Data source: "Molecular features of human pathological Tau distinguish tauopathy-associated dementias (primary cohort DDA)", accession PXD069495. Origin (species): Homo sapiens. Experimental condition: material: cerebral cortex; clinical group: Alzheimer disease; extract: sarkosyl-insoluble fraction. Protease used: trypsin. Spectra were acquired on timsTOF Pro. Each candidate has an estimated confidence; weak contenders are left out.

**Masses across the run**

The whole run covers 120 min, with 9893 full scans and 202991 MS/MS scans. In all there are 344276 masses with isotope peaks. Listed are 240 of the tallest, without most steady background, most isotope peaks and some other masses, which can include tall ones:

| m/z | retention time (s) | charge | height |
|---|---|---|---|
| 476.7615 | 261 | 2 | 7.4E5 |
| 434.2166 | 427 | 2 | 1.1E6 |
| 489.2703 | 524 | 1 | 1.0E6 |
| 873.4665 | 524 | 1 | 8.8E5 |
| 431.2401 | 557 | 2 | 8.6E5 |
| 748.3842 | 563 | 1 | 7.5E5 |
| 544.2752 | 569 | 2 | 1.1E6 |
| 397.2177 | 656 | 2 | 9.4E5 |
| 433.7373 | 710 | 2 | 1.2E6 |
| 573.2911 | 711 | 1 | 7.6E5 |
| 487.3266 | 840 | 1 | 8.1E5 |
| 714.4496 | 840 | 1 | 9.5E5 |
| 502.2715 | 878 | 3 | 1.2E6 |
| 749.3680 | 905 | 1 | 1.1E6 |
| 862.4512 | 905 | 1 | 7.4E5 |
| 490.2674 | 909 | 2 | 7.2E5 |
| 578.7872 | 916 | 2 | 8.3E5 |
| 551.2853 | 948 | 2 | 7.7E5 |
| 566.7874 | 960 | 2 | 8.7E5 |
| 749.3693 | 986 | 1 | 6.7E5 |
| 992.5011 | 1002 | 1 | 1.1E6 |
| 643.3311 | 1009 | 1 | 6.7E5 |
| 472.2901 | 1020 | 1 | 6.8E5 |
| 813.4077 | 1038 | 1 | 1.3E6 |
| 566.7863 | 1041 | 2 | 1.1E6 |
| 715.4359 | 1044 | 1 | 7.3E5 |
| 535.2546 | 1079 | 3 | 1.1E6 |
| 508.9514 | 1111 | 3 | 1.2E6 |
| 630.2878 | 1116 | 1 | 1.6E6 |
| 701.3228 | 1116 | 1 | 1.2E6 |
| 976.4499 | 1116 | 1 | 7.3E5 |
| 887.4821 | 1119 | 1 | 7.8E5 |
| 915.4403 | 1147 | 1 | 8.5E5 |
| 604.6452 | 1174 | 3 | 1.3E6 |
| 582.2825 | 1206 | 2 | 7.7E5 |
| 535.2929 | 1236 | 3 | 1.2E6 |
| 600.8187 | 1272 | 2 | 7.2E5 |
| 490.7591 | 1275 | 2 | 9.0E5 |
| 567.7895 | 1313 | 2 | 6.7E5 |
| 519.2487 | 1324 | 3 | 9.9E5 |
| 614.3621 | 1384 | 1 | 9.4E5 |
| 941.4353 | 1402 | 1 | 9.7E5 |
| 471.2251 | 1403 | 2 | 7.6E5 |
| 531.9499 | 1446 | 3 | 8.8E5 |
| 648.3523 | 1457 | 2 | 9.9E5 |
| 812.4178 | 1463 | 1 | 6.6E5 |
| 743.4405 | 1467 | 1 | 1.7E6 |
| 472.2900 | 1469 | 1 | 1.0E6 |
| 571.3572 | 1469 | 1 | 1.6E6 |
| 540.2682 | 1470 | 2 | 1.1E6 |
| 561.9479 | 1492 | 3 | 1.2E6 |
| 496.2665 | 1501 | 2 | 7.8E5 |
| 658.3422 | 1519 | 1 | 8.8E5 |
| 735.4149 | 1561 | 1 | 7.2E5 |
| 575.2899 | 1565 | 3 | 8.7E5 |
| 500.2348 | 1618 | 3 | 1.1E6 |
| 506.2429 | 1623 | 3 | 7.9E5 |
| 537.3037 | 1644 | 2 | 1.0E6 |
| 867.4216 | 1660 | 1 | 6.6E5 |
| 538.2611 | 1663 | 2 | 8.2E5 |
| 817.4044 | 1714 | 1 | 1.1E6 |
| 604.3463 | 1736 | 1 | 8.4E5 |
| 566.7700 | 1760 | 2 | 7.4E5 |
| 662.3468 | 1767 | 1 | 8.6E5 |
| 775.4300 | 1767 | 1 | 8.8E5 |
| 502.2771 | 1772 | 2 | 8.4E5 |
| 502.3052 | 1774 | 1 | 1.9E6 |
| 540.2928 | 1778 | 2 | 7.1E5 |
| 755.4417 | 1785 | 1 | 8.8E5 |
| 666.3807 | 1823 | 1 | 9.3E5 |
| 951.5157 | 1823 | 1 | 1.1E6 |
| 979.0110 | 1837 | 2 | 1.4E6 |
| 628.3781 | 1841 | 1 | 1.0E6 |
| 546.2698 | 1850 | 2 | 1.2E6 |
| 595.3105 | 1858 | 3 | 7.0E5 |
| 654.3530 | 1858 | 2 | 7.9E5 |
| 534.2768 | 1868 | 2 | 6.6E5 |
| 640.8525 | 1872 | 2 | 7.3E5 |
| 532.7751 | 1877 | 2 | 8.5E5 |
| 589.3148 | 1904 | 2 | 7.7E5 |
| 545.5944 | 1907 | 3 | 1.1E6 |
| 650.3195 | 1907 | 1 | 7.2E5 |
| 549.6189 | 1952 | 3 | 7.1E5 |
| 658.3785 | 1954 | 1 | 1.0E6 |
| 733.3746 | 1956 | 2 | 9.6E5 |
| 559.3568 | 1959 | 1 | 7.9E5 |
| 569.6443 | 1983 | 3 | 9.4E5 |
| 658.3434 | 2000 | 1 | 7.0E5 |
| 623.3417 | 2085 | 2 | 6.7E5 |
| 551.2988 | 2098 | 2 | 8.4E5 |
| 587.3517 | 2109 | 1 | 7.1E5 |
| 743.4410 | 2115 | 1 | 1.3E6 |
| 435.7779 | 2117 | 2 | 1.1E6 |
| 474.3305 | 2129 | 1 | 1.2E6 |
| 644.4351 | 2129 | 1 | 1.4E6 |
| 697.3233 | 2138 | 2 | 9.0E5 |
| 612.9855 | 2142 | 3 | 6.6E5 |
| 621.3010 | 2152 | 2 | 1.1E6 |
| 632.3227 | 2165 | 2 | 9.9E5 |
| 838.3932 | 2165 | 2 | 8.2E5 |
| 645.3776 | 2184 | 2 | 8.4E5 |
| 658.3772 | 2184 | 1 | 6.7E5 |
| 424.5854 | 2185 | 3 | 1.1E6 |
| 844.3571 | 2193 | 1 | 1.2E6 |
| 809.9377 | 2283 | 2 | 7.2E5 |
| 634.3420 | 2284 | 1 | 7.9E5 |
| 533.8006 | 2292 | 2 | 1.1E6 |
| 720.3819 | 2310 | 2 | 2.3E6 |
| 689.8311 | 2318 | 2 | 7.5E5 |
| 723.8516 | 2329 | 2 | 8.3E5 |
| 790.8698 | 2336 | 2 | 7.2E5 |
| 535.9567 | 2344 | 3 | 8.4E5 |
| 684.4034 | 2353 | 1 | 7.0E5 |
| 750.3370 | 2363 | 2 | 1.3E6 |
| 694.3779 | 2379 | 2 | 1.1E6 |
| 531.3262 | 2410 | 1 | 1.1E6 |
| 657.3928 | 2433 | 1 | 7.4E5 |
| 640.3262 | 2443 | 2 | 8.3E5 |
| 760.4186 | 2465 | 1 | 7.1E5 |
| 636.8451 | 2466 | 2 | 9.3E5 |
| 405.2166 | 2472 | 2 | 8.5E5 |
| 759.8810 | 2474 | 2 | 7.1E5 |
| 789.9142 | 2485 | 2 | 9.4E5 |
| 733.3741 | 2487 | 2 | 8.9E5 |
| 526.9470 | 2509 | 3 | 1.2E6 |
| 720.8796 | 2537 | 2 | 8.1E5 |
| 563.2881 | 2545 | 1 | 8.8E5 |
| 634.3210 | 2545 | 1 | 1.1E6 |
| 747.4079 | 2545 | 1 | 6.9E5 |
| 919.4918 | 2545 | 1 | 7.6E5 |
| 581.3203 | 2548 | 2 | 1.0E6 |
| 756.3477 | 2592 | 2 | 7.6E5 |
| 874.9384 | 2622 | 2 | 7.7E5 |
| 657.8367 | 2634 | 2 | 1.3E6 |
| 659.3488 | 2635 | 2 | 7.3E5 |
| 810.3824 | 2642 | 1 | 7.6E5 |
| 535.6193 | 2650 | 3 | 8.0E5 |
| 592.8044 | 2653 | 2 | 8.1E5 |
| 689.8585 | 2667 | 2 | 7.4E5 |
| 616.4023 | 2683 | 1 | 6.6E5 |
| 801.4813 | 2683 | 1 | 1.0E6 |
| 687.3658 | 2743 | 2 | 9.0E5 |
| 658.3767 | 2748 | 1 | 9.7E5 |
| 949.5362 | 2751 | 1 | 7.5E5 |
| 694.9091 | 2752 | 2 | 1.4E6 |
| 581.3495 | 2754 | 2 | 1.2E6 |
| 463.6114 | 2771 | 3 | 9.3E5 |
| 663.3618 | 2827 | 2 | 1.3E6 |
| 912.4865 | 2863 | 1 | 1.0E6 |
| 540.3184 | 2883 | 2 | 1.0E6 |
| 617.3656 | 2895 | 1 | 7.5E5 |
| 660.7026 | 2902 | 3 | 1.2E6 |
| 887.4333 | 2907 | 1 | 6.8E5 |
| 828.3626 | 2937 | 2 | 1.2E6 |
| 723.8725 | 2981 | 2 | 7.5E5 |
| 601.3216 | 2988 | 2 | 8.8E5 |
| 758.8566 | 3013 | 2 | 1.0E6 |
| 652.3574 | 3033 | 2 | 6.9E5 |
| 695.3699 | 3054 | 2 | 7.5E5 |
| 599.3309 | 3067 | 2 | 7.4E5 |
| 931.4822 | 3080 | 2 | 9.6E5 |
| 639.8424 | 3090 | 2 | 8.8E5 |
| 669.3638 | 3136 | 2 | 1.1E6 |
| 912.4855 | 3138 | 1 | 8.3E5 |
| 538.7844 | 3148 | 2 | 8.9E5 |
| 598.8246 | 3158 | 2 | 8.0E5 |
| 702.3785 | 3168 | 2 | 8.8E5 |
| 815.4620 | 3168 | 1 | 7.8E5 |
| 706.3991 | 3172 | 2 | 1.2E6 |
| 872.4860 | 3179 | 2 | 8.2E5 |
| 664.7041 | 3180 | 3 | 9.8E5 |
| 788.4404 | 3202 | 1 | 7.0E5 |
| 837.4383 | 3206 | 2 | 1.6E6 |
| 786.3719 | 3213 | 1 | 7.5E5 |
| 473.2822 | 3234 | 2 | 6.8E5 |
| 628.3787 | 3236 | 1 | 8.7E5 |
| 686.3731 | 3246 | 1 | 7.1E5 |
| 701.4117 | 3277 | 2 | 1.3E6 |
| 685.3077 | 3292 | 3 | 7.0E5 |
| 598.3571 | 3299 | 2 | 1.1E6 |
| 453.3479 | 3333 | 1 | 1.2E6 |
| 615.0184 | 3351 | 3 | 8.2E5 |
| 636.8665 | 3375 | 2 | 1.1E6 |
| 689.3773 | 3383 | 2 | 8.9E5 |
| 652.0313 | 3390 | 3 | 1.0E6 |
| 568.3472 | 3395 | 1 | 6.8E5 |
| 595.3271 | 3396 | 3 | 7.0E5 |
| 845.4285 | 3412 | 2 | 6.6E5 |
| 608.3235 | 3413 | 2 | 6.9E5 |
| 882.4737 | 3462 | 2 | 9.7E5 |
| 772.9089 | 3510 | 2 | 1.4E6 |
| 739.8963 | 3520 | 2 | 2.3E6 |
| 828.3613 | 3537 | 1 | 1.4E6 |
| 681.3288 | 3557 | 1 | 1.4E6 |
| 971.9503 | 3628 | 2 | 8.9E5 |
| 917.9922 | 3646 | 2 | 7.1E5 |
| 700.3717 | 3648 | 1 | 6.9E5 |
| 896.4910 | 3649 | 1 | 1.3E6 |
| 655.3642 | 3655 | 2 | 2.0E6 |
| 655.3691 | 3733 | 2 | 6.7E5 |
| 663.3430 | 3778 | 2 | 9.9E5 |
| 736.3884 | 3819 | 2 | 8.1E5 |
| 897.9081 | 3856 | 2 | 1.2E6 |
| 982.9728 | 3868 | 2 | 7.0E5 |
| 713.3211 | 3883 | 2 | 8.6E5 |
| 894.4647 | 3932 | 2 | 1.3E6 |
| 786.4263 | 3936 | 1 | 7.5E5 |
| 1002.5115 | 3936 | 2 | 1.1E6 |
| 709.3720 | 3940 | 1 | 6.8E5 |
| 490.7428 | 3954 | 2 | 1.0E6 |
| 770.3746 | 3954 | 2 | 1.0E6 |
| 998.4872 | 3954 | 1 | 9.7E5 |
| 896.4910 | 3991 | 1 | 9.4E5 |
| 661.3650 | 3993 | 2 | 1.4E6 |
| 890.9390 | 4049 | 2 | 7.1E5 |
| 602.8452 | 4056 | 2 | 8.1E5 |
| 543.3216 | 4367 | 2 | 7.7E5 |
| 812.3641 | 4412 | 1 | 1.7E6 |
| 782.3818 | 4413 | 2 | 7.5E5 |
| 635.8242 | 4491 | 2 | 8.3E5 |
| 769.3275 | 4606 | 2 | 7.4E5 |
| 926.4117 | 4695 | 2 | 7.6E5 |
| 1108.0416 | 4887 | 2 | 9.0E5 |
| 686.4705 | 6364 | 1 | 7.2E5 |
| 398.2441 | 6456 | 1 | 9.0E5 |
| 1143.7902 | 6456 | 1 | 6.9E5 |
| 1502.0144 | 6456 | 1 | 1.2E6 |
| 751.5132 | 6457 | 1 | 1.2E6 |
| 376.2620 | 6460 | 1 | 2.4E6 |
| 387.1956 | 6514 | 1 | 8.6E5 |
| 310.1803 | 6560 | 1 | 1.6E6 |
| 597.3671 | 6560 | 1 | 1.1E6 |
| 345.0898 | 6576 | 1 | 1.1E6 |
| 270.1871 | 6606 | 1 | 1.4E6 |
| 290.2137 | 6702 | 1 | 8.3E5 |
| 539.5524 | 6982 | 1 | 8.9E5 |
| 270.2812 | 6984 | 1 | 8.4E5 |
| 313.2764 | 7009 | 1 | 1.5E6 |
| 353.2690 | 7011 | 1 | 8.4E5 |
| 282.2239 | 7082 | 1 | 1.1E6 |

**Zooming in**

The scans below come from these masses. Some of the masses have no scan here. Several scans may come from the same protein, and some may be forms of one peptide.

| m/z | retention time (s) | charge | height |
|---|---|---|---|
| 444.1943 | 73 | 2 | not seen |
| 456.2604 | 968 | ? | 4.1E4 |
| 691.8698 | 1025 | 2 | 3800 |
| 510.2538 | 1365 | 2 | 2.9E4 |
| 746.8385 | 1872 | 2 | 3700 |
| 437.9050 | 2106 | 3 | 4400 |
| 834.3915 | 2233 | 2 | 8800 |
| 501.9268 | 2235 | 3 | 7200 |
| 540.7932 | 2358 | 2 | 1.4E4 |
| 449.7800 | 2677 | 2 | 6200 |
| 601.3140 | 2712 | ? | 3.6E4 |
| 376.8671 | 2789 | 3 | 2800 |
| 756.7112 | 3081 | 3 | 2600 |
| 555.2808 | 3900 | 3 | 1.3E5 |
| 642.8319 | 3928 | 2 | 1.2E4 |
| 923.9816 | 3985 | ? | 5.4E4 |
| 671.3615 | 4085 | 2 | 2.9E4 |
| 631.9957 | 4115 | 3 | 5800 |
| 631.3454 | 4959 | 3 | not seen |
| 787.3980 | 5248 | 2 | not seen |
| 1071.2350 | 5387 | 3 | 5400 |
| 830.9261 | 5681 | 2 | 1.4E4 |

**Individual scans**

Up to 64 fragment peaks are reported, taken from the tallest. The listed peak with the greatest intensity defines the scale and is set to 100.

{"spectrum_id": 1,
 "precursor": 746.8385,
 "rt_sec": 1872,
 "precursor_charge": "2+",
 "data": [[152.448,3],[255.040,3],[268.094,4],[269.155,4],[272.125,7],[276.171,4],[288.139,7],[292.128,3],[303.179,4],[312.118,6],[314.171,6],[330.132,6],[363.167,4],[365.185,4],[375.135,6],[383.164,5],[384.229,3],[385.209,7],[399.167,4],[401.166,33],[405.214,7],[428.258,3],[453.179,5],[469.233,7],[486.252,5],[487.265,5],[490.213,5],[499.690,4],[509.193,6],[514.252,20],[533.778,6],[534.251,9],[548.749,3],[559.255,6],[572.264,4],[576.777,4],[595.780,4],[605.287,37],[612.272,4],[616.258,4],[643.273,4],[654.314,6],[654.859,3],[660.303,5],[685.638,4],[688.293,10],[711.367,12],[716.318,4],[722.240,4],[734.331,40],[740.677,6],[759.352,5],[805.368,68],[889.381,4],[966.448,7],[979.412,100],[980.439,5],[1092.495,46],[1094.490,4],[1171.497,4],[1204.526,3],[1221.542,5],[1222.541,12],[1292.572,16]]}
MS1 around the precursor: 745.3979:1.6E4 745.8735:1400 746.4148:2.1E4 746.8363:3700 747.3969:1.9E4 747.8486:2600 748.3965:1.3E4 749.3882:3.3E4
Possible identities:
* AEAELC[+71.0371]AEAEETR | 0.99
Protein: Myosin-14 (MYH14, Q7Z406)
Fragment matches: 979.412 y8; 805.368 y7; 1092.495 y9; 734.331 y6; 605.287 y5; 401.166 b4; 514.252 b5; 1292.572 y11; 688.293 b6; 534.251 y4; 272.125 b3; 288.139 internal LC[+71.0371]; 405.214 y3; 314.171 internal AEL; 312.118 internal EAE-18; 375.135 internal C[+71.0371]AE; 330.132 internal EAE; 383.164 b4-18; 1221.542 y10; 486.252 a5; 490.213 y8^2+; 660.303 a6; 276.171 y2; 716.318 y6-18; 1204.526 y10-17

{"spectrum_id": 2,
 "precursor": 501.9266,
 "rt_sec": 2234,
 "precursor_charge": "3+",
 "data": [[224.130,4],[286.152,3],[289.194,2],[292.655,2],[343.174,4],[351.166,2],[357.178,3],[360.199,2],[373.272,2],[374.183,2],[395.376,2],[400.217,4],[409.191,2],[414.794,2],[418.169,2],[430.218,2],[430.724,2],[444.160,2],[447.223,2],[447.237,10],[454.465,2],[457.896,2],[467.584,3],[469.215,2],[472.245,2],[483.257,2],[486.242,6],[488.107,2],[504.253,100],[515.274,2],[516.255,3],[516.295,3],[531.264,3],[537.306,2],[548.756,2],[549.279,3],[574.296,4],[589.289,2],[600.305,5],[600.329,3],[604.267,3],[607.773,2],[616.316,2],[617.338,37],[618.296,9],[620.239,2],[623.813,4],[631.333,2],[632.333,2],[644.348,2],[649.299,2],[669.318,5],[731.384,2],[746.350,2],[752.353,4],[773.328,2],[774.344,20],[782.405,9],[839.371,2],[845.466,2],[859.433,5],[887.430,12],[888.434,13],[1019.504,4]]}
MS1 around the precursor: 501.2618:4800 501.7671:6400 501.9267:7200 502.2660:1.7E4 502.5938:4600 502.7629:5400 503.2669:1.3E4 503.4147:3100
Possible identities:
* GADIKDC[+71.0371]LIGSGQR | 0.99
Protein: Translation initiation factor eIF2B subunit gamma (EIF2B3, Q9NR50)
Fragment matches: 504.253 y5; 617.338 y6; 774.344 b7; 888.434 b8 iso1; 887.430 b8; 447.237 y4; 486.242 y5-18; 600.305 b6; 859.433 a8; 343.174 y3-17; 574.296 y10^2+; 1019.504 y9; 531.264 internal IKDC[+71.0371]; 357.178 b4; 286.152 y2-17; 360.199 y3; 746.350 a7

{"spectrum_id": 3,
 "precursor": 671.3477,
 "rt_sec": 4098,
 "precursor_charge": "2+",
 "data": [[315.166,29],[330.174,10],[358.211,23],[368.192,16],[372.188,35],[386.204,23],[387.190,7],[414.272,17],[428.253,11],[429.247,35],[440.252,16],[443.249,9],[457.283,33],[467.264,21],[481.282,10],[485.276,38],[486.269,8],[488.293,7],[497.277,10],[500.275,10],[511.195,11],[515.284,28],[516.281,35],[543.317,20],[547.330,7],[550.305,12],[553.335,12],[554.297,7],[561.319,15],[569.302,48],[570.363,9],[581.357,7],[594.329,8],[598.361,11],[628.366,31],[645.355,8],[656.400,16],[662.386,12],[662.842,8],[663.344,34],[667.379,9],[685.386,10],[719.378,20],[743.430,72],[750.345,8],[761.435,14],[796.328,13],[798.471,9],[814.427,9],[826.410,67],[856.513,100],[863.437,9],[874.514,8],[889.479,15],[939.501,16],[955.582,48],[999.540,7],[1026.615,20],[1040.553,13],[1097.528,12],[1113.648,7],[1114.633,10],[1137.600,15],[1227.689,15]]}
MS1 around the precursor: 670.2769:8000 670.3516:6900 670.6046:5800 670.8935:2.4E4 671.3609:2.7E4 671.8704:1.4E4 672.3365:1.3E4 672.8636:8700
Possible identities:
* GFPTIYFSPANK | 0.99
Protein: Protein disulfide-isomerase A3 (PDIA3, P30101)
Fragment matches: 826.410 b7; 569.302 y10^2+; 429.247 y4; 516.281 b5; 663.344 y6; 315.166 y3-17; 939.501 y8; 1137.600 y10; 1040.553 y9; 662.842 parent-17^2+
Likely co-fragmented peptide: LGGSAVISLEGKPL, 2+, precursor 670.90. Ions: 386.204 b5; 414.272 y4; 485.276 b6; 543.317 y5; 598.361 b7; 656.400 y6; 685.386 b8; 743.430 y7; 798.471 b9; 856.513 y8; 955.582 y9; 1113.648 y11

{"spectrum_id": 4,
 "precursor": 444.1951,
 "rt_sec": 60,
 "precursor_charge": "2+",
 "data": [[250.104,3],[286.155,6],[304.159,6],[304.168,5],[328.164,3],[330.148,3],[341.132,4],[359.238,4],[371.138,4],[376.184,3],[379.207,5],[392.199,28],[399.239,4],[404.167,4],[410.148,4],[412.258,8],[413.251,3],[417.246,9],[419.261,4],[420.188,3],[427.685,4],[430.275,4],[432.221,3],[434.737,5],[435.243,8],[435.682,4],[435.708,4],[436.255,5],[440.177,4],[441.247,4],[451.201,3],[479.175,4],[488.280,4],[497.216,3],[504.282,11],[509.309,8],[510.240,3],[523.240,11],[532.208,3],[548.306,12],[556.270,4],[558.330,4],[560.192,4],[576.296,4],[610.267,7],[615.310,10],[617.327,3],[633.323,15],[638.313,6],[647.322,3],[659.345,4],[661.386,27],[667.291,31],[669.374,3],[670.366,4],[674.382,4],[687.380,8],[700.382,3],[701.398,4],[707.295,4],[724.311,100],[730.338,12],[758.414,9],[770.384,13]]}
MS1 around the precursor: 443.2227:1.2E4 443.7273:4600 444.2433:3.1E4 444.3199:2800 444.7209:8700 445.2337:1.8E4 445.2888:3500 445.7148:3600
Possible identities:
* YGGSMC[+71.0371]AK | 0.99
Protein: Large ribosomal subunit protein eL34 (RPL34, P49207)
Fragment matches: 724.311 y7; 667.291 y6; 392.199 y3; 523.240 y4; 610.267 y5; 707.295 y7-17; 435.682 parent-17^2+

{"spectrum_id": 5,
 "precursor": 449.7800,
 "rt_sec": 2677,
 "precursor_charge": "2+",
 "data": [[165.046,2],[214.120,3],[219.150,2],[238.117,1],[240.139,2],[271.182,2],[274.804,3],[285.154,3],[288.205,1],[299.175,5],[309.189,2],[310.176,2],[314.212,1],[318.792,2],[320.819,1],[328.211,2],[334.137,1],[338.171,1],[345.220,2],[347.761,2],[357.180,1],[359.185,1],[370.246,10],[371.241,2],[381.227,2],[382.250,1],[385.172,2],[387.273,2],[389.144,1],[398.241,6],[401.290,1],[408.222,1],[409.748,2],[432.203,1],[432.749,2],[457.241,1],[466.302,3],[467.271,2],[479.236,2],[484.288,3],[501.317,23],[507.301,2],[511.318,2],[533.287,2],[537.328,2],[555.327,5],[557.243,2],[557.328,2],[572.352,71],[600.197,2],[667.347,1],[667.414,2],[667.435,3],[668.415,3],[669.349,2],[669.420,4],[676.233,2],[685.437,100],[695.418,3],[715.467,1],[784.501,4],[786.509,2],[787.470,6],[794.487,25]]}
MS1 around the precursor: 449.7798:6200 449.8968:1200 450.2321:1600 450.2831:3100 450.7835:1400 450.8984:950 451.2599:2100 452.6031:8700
Possible identities:
* NVLANVIR | 0.99
Protein: 2-oxoglutarate dehydrogenase complex component E1 (OGDH, Q02218) (or a close relative)
Fragment matches: 685.437 y6; 572.352 y5; 501.317 y4; 370.246 y3-17; 398.241 b4; 299.175 internal LAN; 555.327 y5-17; 784.501 y7; 484.288 y4-17; 214.120 b2; 668.415 y6-17; 310.176 b3-17; 387.273 y3; 309.189 b3-18; 288.205 y2

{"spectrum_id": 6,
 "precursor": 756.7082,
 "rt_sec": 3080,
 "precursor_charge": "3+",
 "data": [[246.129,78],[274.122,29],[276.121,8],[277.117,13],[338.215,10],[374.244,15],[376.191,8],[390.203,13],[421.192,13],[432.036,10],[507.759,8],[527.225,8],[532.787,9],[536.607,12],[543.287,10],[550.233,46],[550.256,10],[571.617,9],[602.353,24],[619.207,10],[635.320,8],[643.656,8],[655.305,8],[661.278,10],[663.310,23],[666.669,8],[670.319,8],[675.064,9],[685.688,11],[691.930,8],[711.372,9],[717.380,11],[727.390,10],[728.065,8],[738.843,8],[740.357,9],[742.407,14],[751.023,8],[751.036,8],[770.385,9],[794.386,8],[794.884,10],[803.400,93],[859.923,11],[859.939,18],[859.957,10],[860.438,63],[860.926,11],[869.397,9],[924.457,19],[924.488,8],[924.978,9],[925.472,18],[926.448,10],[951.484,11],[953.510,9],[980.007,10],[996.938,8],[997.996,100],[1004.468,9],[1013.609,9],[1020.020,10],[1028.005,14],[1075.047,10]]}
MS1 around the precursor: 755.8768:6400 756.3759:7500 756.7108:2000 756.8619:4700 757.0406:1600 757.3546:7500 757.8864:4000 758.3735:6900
Possible identities:
* C[+71.0371]VFELPAENDKPHDVEINK | 0.99
Protein: Vesicle-associated membrane protein-associated protein B/C (VAPB, O95292)
Fragment matches: 997.996 y17^2+; 803.400 y14^2+; 246.129 a2; 550.233 b4; 274.122 b2; 602.353 y5; 663.310 b5; 924.457 y16^2+; 859.939 y15^2+; 374.244 y3; 421.192 b3; 277.117 internal FE; 390.203 internal FEL; 717.380 y6; 951.484 y8; 794.884 y14-17^2+; 1004.468 b17^2+; 794.386 y14-18^2+; 655.305 internal PAENDK; 751.023 parent-17^3+; 635.320 a5

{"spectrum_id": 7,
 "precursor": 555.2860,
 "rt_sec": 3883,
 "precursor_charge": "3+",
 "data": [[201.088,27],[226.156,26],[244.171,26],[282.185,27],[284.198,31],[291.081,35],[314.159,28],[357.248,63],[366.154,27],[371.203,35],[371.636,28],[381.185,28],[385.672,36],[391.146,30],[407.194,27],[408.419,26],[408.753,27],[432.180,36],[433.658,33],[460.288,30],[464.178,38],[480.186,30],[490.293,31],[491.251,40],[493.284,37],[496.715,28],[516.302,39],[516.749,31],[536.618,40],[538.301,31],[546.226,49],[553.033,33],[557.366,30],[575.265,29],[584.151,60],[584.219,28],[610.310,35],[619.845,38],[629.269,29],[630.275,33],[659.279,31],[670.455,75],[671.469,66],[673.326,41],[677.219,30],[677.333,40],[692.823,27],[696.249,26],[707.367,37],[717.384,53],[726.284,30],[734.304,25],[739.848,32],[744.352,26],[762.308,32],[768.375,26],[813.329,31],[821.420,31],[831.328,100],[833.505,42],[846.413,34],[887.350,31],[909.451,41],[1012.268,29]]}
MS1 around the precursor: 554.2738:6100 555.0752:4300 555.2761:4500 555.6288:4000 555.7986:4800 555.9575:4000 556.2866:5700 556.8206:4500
Possible identities:
* GDHTFADSYITVLPK | 0.90
Protein: Membrane-associated phosphatidylinositol transfer protein 2 (PITPNM2, Q9BZ72)
Fragment matches: 831.328 b8; 670.455 y6; 357.248 y3; 833.505 y7; 813.329 b8-18; 557.366 y5; 726.284 b7-18; 629.269 b6; 408.753 y7-17^2+; 226.156 y2-18

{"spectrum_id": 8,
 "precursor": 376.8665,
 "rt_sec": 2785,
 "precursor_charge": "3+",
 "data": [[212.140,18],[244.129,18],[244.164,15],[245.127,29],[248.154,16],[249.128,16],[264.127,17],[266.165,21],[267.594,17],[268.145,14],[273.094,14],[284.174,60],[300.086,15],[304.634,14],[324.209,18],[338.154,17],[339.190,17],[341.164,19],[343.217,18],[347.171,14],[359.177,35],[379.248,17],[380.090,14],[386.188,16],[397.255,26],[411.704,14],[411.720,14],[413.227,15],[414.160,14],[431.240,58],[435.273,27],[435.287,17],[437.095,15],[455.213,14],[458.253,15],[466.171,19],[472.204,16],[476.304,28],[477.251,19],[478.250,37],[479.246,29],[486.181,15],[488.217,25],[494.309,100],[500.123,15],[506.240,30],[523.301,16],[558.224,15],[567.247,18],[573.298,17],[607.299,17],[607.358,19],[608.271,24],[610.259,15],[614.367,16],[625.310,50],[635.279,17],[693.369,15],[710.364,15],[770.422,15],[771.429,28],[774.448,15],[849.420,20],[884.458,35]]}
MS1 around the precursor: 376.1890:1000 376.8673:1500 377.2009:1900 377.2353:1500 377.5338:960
Possible identities:
* FPNFEPLHK | 0.98
Protein: FERM, ARHGEF and pleckstrin domain-containing protein 1 (FARP1, Q9Y4F1)
Fragment matches: 494.309 y4; 284.174 y2; 884.458 y7; 359.177 b3; 506.240 b4; 245.127 b2; 397.255 y3; 488.217 internal PNFE; 341.164 b3-18; 379.248 y3-18; 635.279 b5; 770.422 y6

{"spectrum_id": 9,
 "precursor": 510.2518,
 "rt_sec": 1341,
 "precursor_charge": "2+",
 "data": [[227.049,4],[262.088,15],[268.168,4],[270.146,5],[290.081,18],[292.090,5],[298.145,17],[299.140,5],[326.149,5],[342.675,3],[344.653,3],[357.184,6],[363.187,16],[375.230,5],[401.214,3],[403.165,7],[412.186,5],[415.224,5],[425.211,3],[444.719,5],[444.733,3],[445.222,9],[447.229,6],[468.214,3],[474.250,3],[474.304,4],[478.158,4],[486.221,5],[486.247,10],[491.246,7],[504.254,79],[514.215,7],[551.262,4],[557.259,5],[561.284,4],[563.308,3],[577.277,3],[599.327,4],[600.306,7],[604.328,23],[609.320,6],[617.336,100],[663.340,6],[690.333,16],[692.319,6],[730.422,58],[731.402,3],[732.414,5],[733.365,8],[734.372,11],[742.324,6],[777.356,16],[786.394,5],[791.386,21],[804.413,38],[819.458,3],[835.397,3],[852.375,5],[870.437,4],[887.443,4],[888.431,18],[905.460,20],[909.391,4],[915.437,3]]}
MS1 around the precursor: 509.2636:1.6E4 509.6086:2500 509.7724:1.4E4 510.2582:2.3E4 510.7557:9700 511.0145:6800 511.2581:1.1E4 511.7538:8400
Compared with scan 2, the neutral mass is about 484.27 Da lighter. Shared peaks include that scan's y4, y5 and y6. Moved by the same mass: that scan's b7 to 290.081 (b2 here), b8 to 403.165 (b3 here).
Possible identities:
* DC[+71.0371]LIGSGQR | 0.98
Protein: Translation initiation factor eIF2B subunit gamma (EIF2B3, Q9NR50)
Fragment matches: 617.336 y6; 504.254 y5; 730.422 y7; 290.081 b2; 262.088 a2; 486.247 y5-18; 600.306 y6-17; 403.165 b3; 447.229 y4; 887.443 y8-17; 599.327 y6-18

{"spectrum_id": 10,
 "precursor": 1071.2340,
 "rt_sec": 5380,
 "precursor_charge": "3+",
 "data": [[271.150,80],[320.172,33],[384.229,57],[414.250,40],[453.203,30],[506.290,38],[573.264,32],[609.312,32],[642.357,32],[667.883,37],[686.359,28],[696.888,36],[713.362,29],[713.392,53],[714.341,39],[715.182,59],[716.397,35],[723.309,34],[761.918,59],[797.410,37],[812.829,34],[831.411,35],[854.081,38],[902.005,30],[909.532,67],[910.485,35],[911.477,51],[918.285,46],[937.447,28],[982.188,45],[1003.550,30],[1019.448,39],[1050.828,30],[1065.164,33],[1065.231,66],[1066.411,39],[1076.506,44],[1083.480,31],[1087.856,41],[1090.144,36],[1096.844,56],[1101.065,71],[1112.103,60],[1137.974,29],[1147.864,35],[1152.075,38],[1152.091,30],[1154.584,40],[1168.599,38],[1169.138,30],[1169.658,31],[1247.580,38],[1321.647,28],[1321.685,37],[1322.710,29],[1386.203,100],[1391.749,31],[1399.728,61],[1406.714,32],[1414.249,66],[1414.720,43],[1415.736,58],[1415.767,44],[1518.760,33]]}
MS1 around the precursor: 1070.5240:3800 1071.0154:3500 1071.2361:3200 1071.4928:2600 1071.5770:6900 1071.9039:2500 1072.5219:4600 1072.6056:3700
Possible identities:
* GVNIGGAGSYIYEKPLAEGPQVTGPIEVPAAR with an M+1 precursor | 0.65
* GVNIGGAGSYIYEKPLAEGPQ[+0.9840]VTGPIEVPAAR | 0.15
The 1 Da shift has two readings: isotope or deamidation.
Protein: Cysteine-rich protein 2 (CRIP2, P52943), if the peptide is right
Fragment matches (first sequence): 1101.065 b22^2+; 909.532 y9; 1065.231 parent-17^3+; 1414.249 y28^2+; 384.229 b4; 414.250 y4; 667.883 y13^2+; 1321.685 y25^2+; 910.485 b18^2+; 1518.760 b31^2+; 609.312 b8-17; 642.357 y6; 1391.749 y14; 713.362 b9

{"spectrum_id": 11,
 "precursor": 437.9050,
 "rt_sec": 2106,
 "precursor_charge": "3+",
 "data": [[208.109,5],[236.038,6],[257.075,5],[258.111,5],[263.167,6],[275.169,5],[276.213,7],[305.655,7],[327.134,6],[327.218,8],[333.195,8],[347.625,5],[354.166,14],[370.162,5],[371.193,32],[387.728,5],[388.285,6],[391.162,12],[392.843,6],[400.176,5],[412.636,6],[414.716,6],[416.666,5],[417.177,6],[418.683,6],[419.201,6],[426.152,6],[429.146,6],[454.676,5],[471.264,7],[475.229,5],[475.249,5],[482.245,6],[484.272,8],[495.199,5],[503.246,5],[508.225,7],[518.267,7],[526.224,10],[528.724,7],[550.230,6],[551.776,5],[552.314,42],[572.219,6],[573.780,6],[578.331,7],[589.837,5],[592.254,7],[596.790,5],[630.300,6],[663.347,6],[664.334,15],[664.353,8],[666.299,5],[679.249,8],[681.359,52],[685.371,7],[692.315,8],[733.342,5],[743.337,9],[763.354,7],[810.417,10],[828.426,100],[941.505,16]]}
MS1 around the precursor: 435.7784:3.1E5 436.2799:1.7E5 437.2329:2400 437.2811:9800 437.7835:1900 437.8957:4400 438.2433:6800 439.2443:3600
Possible identities:
* LQELTFLYER | 0.35
* LQELFTLYER | 0.25
The peaks leave doubt about the order of one residue pair.
Protein: Kinesin heavy chain isoform 5A (KIF5A, Q12840), if the peptide is right
Fragment matches (first sequence): 828.426 y6; 371.193 b3; 941.505 y7; 354.166 b3-17; 810.417 y6-18; 484.272 b4; 471.264 y7^2+; 414.716 y6^2+

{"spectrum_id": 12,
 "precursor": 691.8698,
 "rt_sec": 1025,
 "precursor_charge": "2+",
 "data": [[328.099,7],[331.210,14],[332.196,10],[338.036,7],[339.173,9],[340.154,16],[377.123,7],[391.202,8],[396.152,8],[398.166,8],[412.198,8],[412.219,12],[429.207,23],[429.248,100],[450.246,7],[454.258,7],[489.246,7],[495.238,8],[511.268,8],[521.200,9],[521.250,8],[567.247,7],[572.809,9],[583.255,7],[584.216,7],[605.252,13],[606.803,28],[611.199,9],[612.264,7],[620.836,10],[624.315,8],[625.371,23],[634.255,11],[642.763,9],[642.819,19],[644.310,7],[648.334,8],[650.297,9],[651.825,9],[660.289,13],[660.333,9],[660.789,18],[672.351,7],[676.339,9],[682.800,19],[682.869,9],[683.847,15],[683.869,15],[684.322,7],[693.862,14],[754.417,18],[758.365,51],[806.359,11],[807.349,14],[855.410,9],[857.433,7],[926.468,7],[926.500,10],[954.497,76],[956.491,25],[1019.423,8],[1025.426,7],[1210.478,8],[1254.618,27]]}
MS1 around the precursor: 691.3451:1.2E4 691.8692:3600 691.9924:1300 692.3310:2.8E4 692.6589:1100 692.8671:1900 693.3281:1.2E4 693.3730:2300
Possible identities:
* KGQDSIEPVPGQK | 0.99
Protein: Translation initiation factor eIF2B subunit gamma (EIF2B3, Q9NR50)
Fragment matches: 429.248 y4; 954.497 b9; 758.365 b7; 1254.618 y12; 429.207 b4; 625.371 y6; 754.417 y7; 412.219 y4-17; 332.196 y3; 926.500 a9; 855.410 b8; 682.869 parent-18^2+

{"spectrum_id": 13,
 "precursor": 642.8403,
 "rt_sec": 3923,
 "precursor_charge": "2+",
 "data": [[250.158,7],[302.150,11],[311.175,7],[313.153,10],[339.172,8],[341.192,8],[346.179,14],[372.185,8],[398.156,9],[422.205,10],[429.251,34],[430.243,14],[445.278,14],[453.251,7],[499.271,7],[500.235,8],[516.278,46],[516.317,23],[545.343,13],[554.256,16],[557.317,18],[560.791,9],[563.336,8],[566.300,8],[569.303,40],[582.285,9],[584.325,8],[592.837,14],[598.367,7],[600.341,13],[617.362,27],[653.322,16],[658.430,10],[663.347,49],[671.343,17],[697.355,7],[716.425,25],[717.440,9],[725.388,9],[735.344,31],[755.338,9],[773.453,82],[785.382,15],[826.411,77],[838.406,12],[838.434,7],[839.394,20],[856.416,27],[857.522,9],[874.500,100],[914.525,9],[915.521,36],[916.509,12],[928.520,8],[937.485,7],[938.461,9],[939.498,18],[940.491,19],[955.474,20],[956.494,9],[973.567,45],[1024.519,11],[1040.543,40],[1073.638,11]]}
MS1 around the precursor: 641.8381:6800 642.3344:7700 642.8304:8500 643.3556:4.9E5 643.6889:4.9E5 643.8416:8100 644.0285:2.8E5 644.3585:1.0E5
Against scan 3, this peptide measures about 57.01 Da lighter. Recurring here: that scan's y4, y6, y8, y9 and y10^2+.
Possible identities:
* FPTIYFSPANK | 0.99
Protein: Protein disulfide-isomerase A3 (PDIA3, P30101)
Fragment matches: 826.411 y7; 663.347 y6; 516.278 y5; 1040.543 y9; 569.303 y10^2+; 429.251 y4; 856.416 b7; 939.498 y8; 346.179 b3; 838.406 b7-18; 1024.519 b9; 560.791 y10-17^2+

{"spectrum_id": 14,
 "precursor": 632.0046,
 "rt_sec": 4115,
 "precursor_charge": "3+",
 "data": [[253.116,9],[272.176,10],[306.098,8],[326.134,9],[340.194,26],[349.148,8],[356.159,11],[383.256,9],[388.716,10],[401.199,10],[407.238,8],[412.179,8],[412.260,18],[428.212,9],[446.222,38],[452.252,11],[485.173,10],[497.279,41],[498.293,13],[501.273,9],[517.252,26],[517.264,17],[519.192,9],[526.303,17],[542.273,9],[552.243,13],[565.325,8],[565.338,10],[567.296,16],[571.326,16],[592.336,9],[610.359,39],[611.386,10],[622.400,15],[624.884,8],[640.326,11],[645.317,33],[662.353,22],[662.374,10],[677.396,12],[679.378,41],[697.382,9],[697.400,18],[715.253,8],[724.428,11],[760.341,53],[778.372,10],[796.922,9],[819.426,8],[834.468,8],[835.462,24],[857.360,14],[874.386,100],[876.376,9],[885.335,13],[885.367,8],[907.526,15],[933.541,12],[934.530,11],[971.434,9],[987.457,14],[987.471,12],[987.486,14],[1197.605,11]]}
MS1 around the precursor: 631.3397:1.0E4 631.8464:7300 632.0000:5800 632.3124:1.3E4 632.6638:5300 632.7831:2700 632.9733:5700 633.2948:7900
Possible identities:
* QASPLISPLLNDQAC[+71.0371]PR | 0.99
Protein: FERM, ARHGEF and pleckstrin domain-containing protein 1 (FARP1, Q9Y4F1)
Fragment matches: 874.386 y7; 760.341 y6; 497.279 b5; 679.378 b7-18; 610.359 b6; 446.222 y3; 645.317 y5; 517.252 y4; 907.526 b9; 857.360 y7-17; 987.471 y8; 1197.605 y10; 272.176 y2; 592.336 b6-18; 428.212 y3-18; 542.273 y9-17^2+; 697.382 b7

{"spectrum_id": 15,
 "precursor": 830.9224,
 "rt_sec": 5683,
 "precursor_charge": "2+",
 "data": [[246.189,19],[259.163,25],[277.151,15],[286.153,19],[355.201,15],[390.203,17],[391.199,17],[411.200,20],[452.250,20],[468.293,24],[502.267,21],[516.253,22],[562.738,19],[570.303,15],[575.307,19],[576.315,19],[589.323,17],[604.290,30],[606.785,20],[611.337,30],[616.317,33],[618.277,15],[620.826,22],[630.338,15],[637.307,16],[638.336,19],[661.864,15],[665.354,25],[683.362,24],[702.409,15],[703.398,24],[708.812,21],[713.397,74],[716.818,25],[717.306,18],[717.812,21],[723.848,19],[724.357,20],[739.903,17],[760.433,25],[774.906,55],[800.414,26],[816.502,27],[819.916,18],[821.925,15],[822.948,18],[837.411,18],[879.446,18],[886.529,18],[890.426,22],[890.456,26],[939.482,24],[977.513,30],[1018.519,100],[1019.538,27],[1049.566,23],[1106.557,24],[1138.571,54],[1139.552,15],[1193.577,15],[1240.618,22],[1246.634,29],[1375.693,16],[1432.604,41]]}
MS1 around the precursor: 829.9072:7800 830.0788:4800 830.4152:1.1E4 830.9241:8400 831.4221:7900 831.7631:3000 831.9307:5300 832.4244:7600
Possible identities:
* WVEDIQMAIDLAEK | 0.90
Protein: FERM, ARHGEF and pleckstrin domain-containing protein 1 (FARP1, Q9Y4F1)
Fragment matches: 1018.519 y9; 1246.634 y11; 890.456 y8; 286.153 b2; 575.307 y5; 1375.693 y12; 821.925 parent-18^2+

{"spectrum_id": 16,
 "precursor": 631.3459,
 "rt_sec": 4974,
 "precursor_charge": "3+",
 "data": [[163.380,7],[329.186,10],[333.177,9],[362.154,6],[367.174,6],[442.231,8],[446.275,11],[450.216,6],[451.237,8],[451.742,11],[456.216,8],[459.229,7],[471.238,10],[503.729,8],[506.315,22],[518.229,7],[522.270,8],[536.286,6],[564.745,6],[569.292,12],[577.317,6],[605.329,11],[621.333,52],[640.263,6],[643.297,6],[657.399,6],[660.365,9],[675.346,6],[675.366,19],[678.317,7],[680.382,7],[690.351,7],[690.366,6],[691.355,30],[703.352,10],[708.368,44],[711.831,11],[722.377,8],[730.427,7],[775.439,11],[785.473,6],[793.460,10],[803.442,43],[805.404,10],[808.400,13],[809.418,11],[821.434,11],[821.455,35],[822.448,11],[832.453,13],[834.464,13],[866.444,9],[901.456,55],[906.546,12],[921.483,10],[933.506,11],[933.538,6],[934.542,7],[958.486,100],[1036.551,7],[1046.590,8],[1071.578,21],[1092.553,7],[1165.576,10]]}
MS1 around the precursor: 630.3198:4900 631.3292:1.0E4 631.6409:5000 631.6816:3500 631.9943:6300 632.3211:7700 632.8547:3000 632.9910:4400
Possible identities:
* HLVGVDSLIGPETQIGEK | 0.99
Protein: Translation initiation factor eIF2B subunit gamma (EIF2B3, Q9NR50)
Fragment matches: 958.486 y9; 901.456 y8; 621.333 b6; 708.368 b7; 803.442 b8-18; 821.455 b8; 506.315 b5; 1071.578 y10; 675.366 y6; 906.546 a9; 569.292 internal PETQI; 821.434 y16^2+; 329.186 y6-18^2+; 793.460 a8; 471.238 y9-17^2+; 333.177 y3; 442.231 y8-18^2+; 451.237 y8^2+; 934.542 b9; 690.351 b7-18; 536.286 y10^2+

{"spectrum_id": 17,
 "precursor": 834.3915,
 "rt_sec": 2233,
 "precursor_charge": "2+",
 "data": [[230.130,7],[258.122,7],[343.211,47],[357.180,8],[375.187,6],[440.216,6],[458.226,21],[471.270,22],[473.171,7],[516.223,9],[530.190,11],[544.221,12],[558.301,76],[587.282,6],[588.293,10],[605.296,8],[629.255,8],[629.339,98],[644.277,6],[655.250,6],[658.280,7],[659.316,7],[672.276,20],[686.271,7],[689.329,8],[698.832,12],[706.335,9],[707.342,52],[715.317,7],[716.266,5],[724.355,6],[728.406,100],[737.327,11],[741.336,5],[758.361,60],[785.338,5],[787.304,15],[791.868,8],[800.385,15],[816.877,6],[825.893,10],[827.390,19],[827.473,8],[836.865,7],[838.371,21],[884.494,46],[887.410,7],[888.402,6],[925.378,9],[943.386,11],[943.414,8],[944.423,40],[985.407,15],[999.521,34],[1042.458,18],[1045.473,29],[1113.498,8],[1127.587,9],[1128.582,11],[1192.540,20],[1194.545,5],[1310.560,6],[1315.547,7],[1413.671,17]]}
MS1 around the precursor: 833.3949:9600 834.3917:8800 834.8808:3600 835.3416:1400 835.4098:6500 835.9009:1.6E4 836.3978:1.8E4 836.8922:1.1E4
Possible identities:
* SSVTTFTGEPNTC[+71.0371]PR | 0.90
Protein: Cysteine-rich protein 2 (CRIP2, P52943)
Fragment matches: 758.361 y6; 944.423 y8; 1045.473 y9; 458.226 b5-18; 1192.540 y10; 706.335 b7-18; 605.296 b6-18; 357.180 b4-18; 887.410 y7; 724.355 b7; 375.187 b4; 644.277 y5-17; 741.336 y6-17

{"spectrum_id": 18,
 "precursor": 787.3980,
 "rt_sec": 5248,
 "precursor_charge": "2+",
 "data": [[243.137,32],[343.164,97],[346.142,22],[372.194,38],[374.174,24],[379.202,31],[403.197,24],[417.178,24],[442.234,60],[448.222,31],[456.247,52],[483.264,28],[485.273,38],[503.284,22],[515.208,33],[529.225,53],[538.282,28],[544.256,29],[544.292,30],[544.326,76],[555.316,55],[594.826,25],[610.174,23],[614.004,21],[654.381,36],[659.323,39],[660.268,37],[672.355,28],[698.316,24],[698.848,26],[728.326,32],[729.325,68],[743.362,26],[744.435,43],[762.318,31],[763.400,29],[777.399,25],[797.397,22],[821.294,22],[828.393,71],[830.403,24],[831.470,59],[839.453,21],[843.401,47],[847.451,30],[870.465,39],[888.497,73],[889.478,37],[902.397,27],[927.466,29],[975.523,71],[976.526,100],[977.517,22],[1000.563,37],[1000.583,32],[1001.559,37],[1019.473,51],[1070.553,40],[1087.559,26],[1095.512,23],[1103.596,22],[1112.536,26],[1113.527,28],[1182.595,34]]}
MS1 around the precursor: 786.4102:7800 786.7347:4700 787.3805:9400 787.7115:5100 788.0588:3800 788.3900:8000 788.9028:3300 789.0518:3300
Possible identities:
* VNEVIVGN[+0.9840]DQLMEI | 0.65
* VNEVIVGNDQ[+0.9840]LMEI | 0.10
The peaks do not settle the modification site.
Protein: Translation initiation factor eIF2B subunit gamma (EIF2B3, Q9NR50), if the peptide is right
Fragment matches (first sequence): 343.164 b3; 442.234 b4; 555.316 b5; 1019.473 y9; 654.381 b6; 1182.595 b11; 243.137 y2-18; 538.282 b5-17; 902.397 y8-18; 374.174 y3-18

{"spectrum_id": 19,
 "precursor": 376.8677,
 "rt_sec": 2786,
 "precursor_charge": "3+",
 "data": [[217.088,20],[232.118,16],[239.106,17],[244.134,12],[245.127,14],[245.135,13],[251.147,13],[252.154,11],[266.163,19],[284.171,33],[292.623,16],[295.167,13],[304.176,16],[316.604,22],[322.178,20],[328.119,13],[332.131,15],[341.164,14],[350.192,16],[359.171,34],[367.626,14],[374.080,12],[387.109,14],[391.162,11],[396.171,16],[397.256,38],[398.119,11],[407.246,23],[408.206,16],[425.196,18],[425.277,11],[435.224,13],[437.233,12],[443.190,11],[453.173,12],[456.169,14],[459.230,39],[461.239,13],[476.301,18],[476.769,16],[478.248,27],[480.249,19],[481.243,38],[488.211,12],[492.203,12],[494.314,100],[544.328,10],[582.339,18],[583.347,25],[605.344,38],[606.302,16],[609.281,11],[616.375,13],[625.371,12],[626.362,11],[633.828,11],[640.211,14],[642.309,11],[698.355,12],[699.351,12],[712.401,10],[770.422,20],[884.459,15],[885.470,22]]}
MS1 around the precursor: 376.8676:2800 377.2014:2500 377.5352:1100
The same precursor as scan 8 and at about the same time. Recurring here: that scan's b2, b3, y2, y3, y4, y6 and y7.
Possible identities:
* FPNFEPLHK | 0.98
Protein: FERM, ARHGEF and pleckstrin domain-containing protein 1 (FARP1, Q9Y4F1)
Fragment matches: 494.314 y4; 605.344 y5-18; 397.256 y3; 359.171 b3; 284.171 y2; 770.422 y6; 266.163 y2-18; 476.301 y4-18; 884.459 y7; 245.127 b2; 341.164 b3-18; 488.211 internal PNFE; 391.162 internal NFE

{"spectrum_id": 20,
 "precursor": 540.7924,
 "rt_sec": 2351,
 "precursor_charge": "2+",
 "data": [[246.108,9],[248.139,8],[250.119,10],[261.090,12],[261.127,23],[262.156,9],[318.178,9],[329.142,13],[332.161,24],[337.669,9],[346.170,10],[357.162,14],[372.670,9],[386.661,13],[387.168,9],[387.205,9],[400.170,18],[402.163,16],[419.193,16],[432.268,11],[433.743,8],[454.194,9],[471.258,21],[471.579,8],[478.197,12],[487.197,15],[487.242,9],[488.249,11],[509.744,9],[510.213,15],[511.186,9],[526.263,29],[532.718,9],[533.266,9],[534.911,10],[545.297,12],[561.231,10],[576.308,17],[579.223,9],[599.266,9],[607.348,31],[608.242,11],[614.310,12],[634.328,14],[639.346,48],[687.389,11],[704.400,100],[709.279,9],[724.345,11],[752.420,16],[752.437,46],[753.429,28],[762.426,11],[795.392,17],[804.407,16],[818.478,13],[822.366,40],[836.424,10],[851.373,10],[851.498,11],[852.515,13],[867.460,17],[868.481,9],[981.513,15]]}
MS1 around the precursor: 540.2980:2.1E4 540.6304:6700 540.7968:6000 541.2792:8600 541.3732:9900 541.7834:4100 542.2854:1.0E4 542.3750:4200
Possible identities:
* NDVLLYTSR | 0.99
Protein: FERM, ARHGEF and pleckstrin domain-containing protein 1 (FARP1, Q9Y4F1)
Fragment matches: 639.346 y5; 752.437 y6; 526.263 y4; 329.142 b3; 851.498 y7; 346.170 y3-17; 262.156 y2

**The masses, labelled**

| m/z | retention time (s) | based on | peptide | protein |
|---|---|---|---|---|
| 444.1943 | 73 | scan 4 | YGGSMC[+71.0371]AK | RPL34 |
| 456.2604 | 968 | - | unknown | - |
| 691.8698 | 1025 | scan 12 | KGQDSIEPVPGQK | EIF2B3 |
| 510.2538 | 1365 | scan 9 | DC[+71.0371]LIGSGQR | EIF2B3 |
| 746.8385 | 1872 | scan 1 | AEAELC[+71.0371]AEAEETR | MYH14 |
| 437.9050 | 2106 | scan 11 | LQELTFLYER (only a guess) | KIF5A, if the peptide is right |
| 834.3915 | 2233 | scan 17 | SSVTTFTGEPNTC[+71.0371]PR | CRIP2 |
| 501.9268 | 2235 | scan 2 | GADIKDC[+71.0371]LIGSGQR | EIF2B3 |
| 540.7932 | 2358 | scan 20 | NDVLLYTSR | FARP1 |
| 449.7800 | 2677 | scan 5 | NVLANVIR | OGDH (or a close relative) |
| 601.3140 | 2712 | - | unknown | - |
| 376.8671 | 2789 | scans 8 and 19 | FPNFEPLHK | FARP1 |
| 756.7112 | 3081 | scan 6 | C[+71.0371]VFELPAENDKPHDVEINK | VAPB |
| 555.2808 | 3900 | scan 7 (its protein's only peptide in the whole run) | GDHTFADSYITVLPK | PITPNM2 (rests on one peptide) |
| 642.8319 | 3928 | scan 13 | FPTIYFSPANK | PDIA3 |
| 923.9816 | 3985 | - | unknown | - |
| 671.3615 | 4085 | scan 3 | GFPTIYFSPANK | PDIA3 |
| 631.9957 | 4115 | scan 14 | QASPLISPLLNDQAC[+71.0371]PR | FARP1 |
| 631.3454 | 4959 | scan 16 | HLVGVDSLIGPETQIGEK | EIF2B3 |
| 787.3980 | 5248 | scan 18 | VNEVIVGN[+0.9840]DQLMEI (uncertain) | EIF2B3, if the peptide is right |
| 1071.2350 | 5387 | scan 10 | GVNIGGAGSYIYEKPLAEGPQVTGPIEVPAAR with an M+1 precursor (uncertain) | CRIP2, if the peptide is right |
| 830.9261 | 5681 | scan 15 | WVEDIQMAIDLAEK | FARP1 |

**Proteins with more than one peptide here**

- Scans 2, 9, 12 and 16: 4 peptides of Translation initiation factor eIF2B subunit gamma (EIF2B3, Q9NR50). These scans cover residues 134-146, 350-367 and 418-431 of its 452 residues. Scan 18 may belong here too.
- Scans 3 and 13: 2 peptides of Protein disulfide-isomerase A3 (PDIA3, P30101). These scans cover residues 449-460 of its 505 residues.
- Scans 8, 14, 15, 19 and 20: 4 peptides of FERM, ARHGEF and pleckstrin domain-containing protein 1 (FARP1, Q9Y4F1). These scans cover residues 508-524, 585-593, 783-791 and 847-860 of its 1045 residues.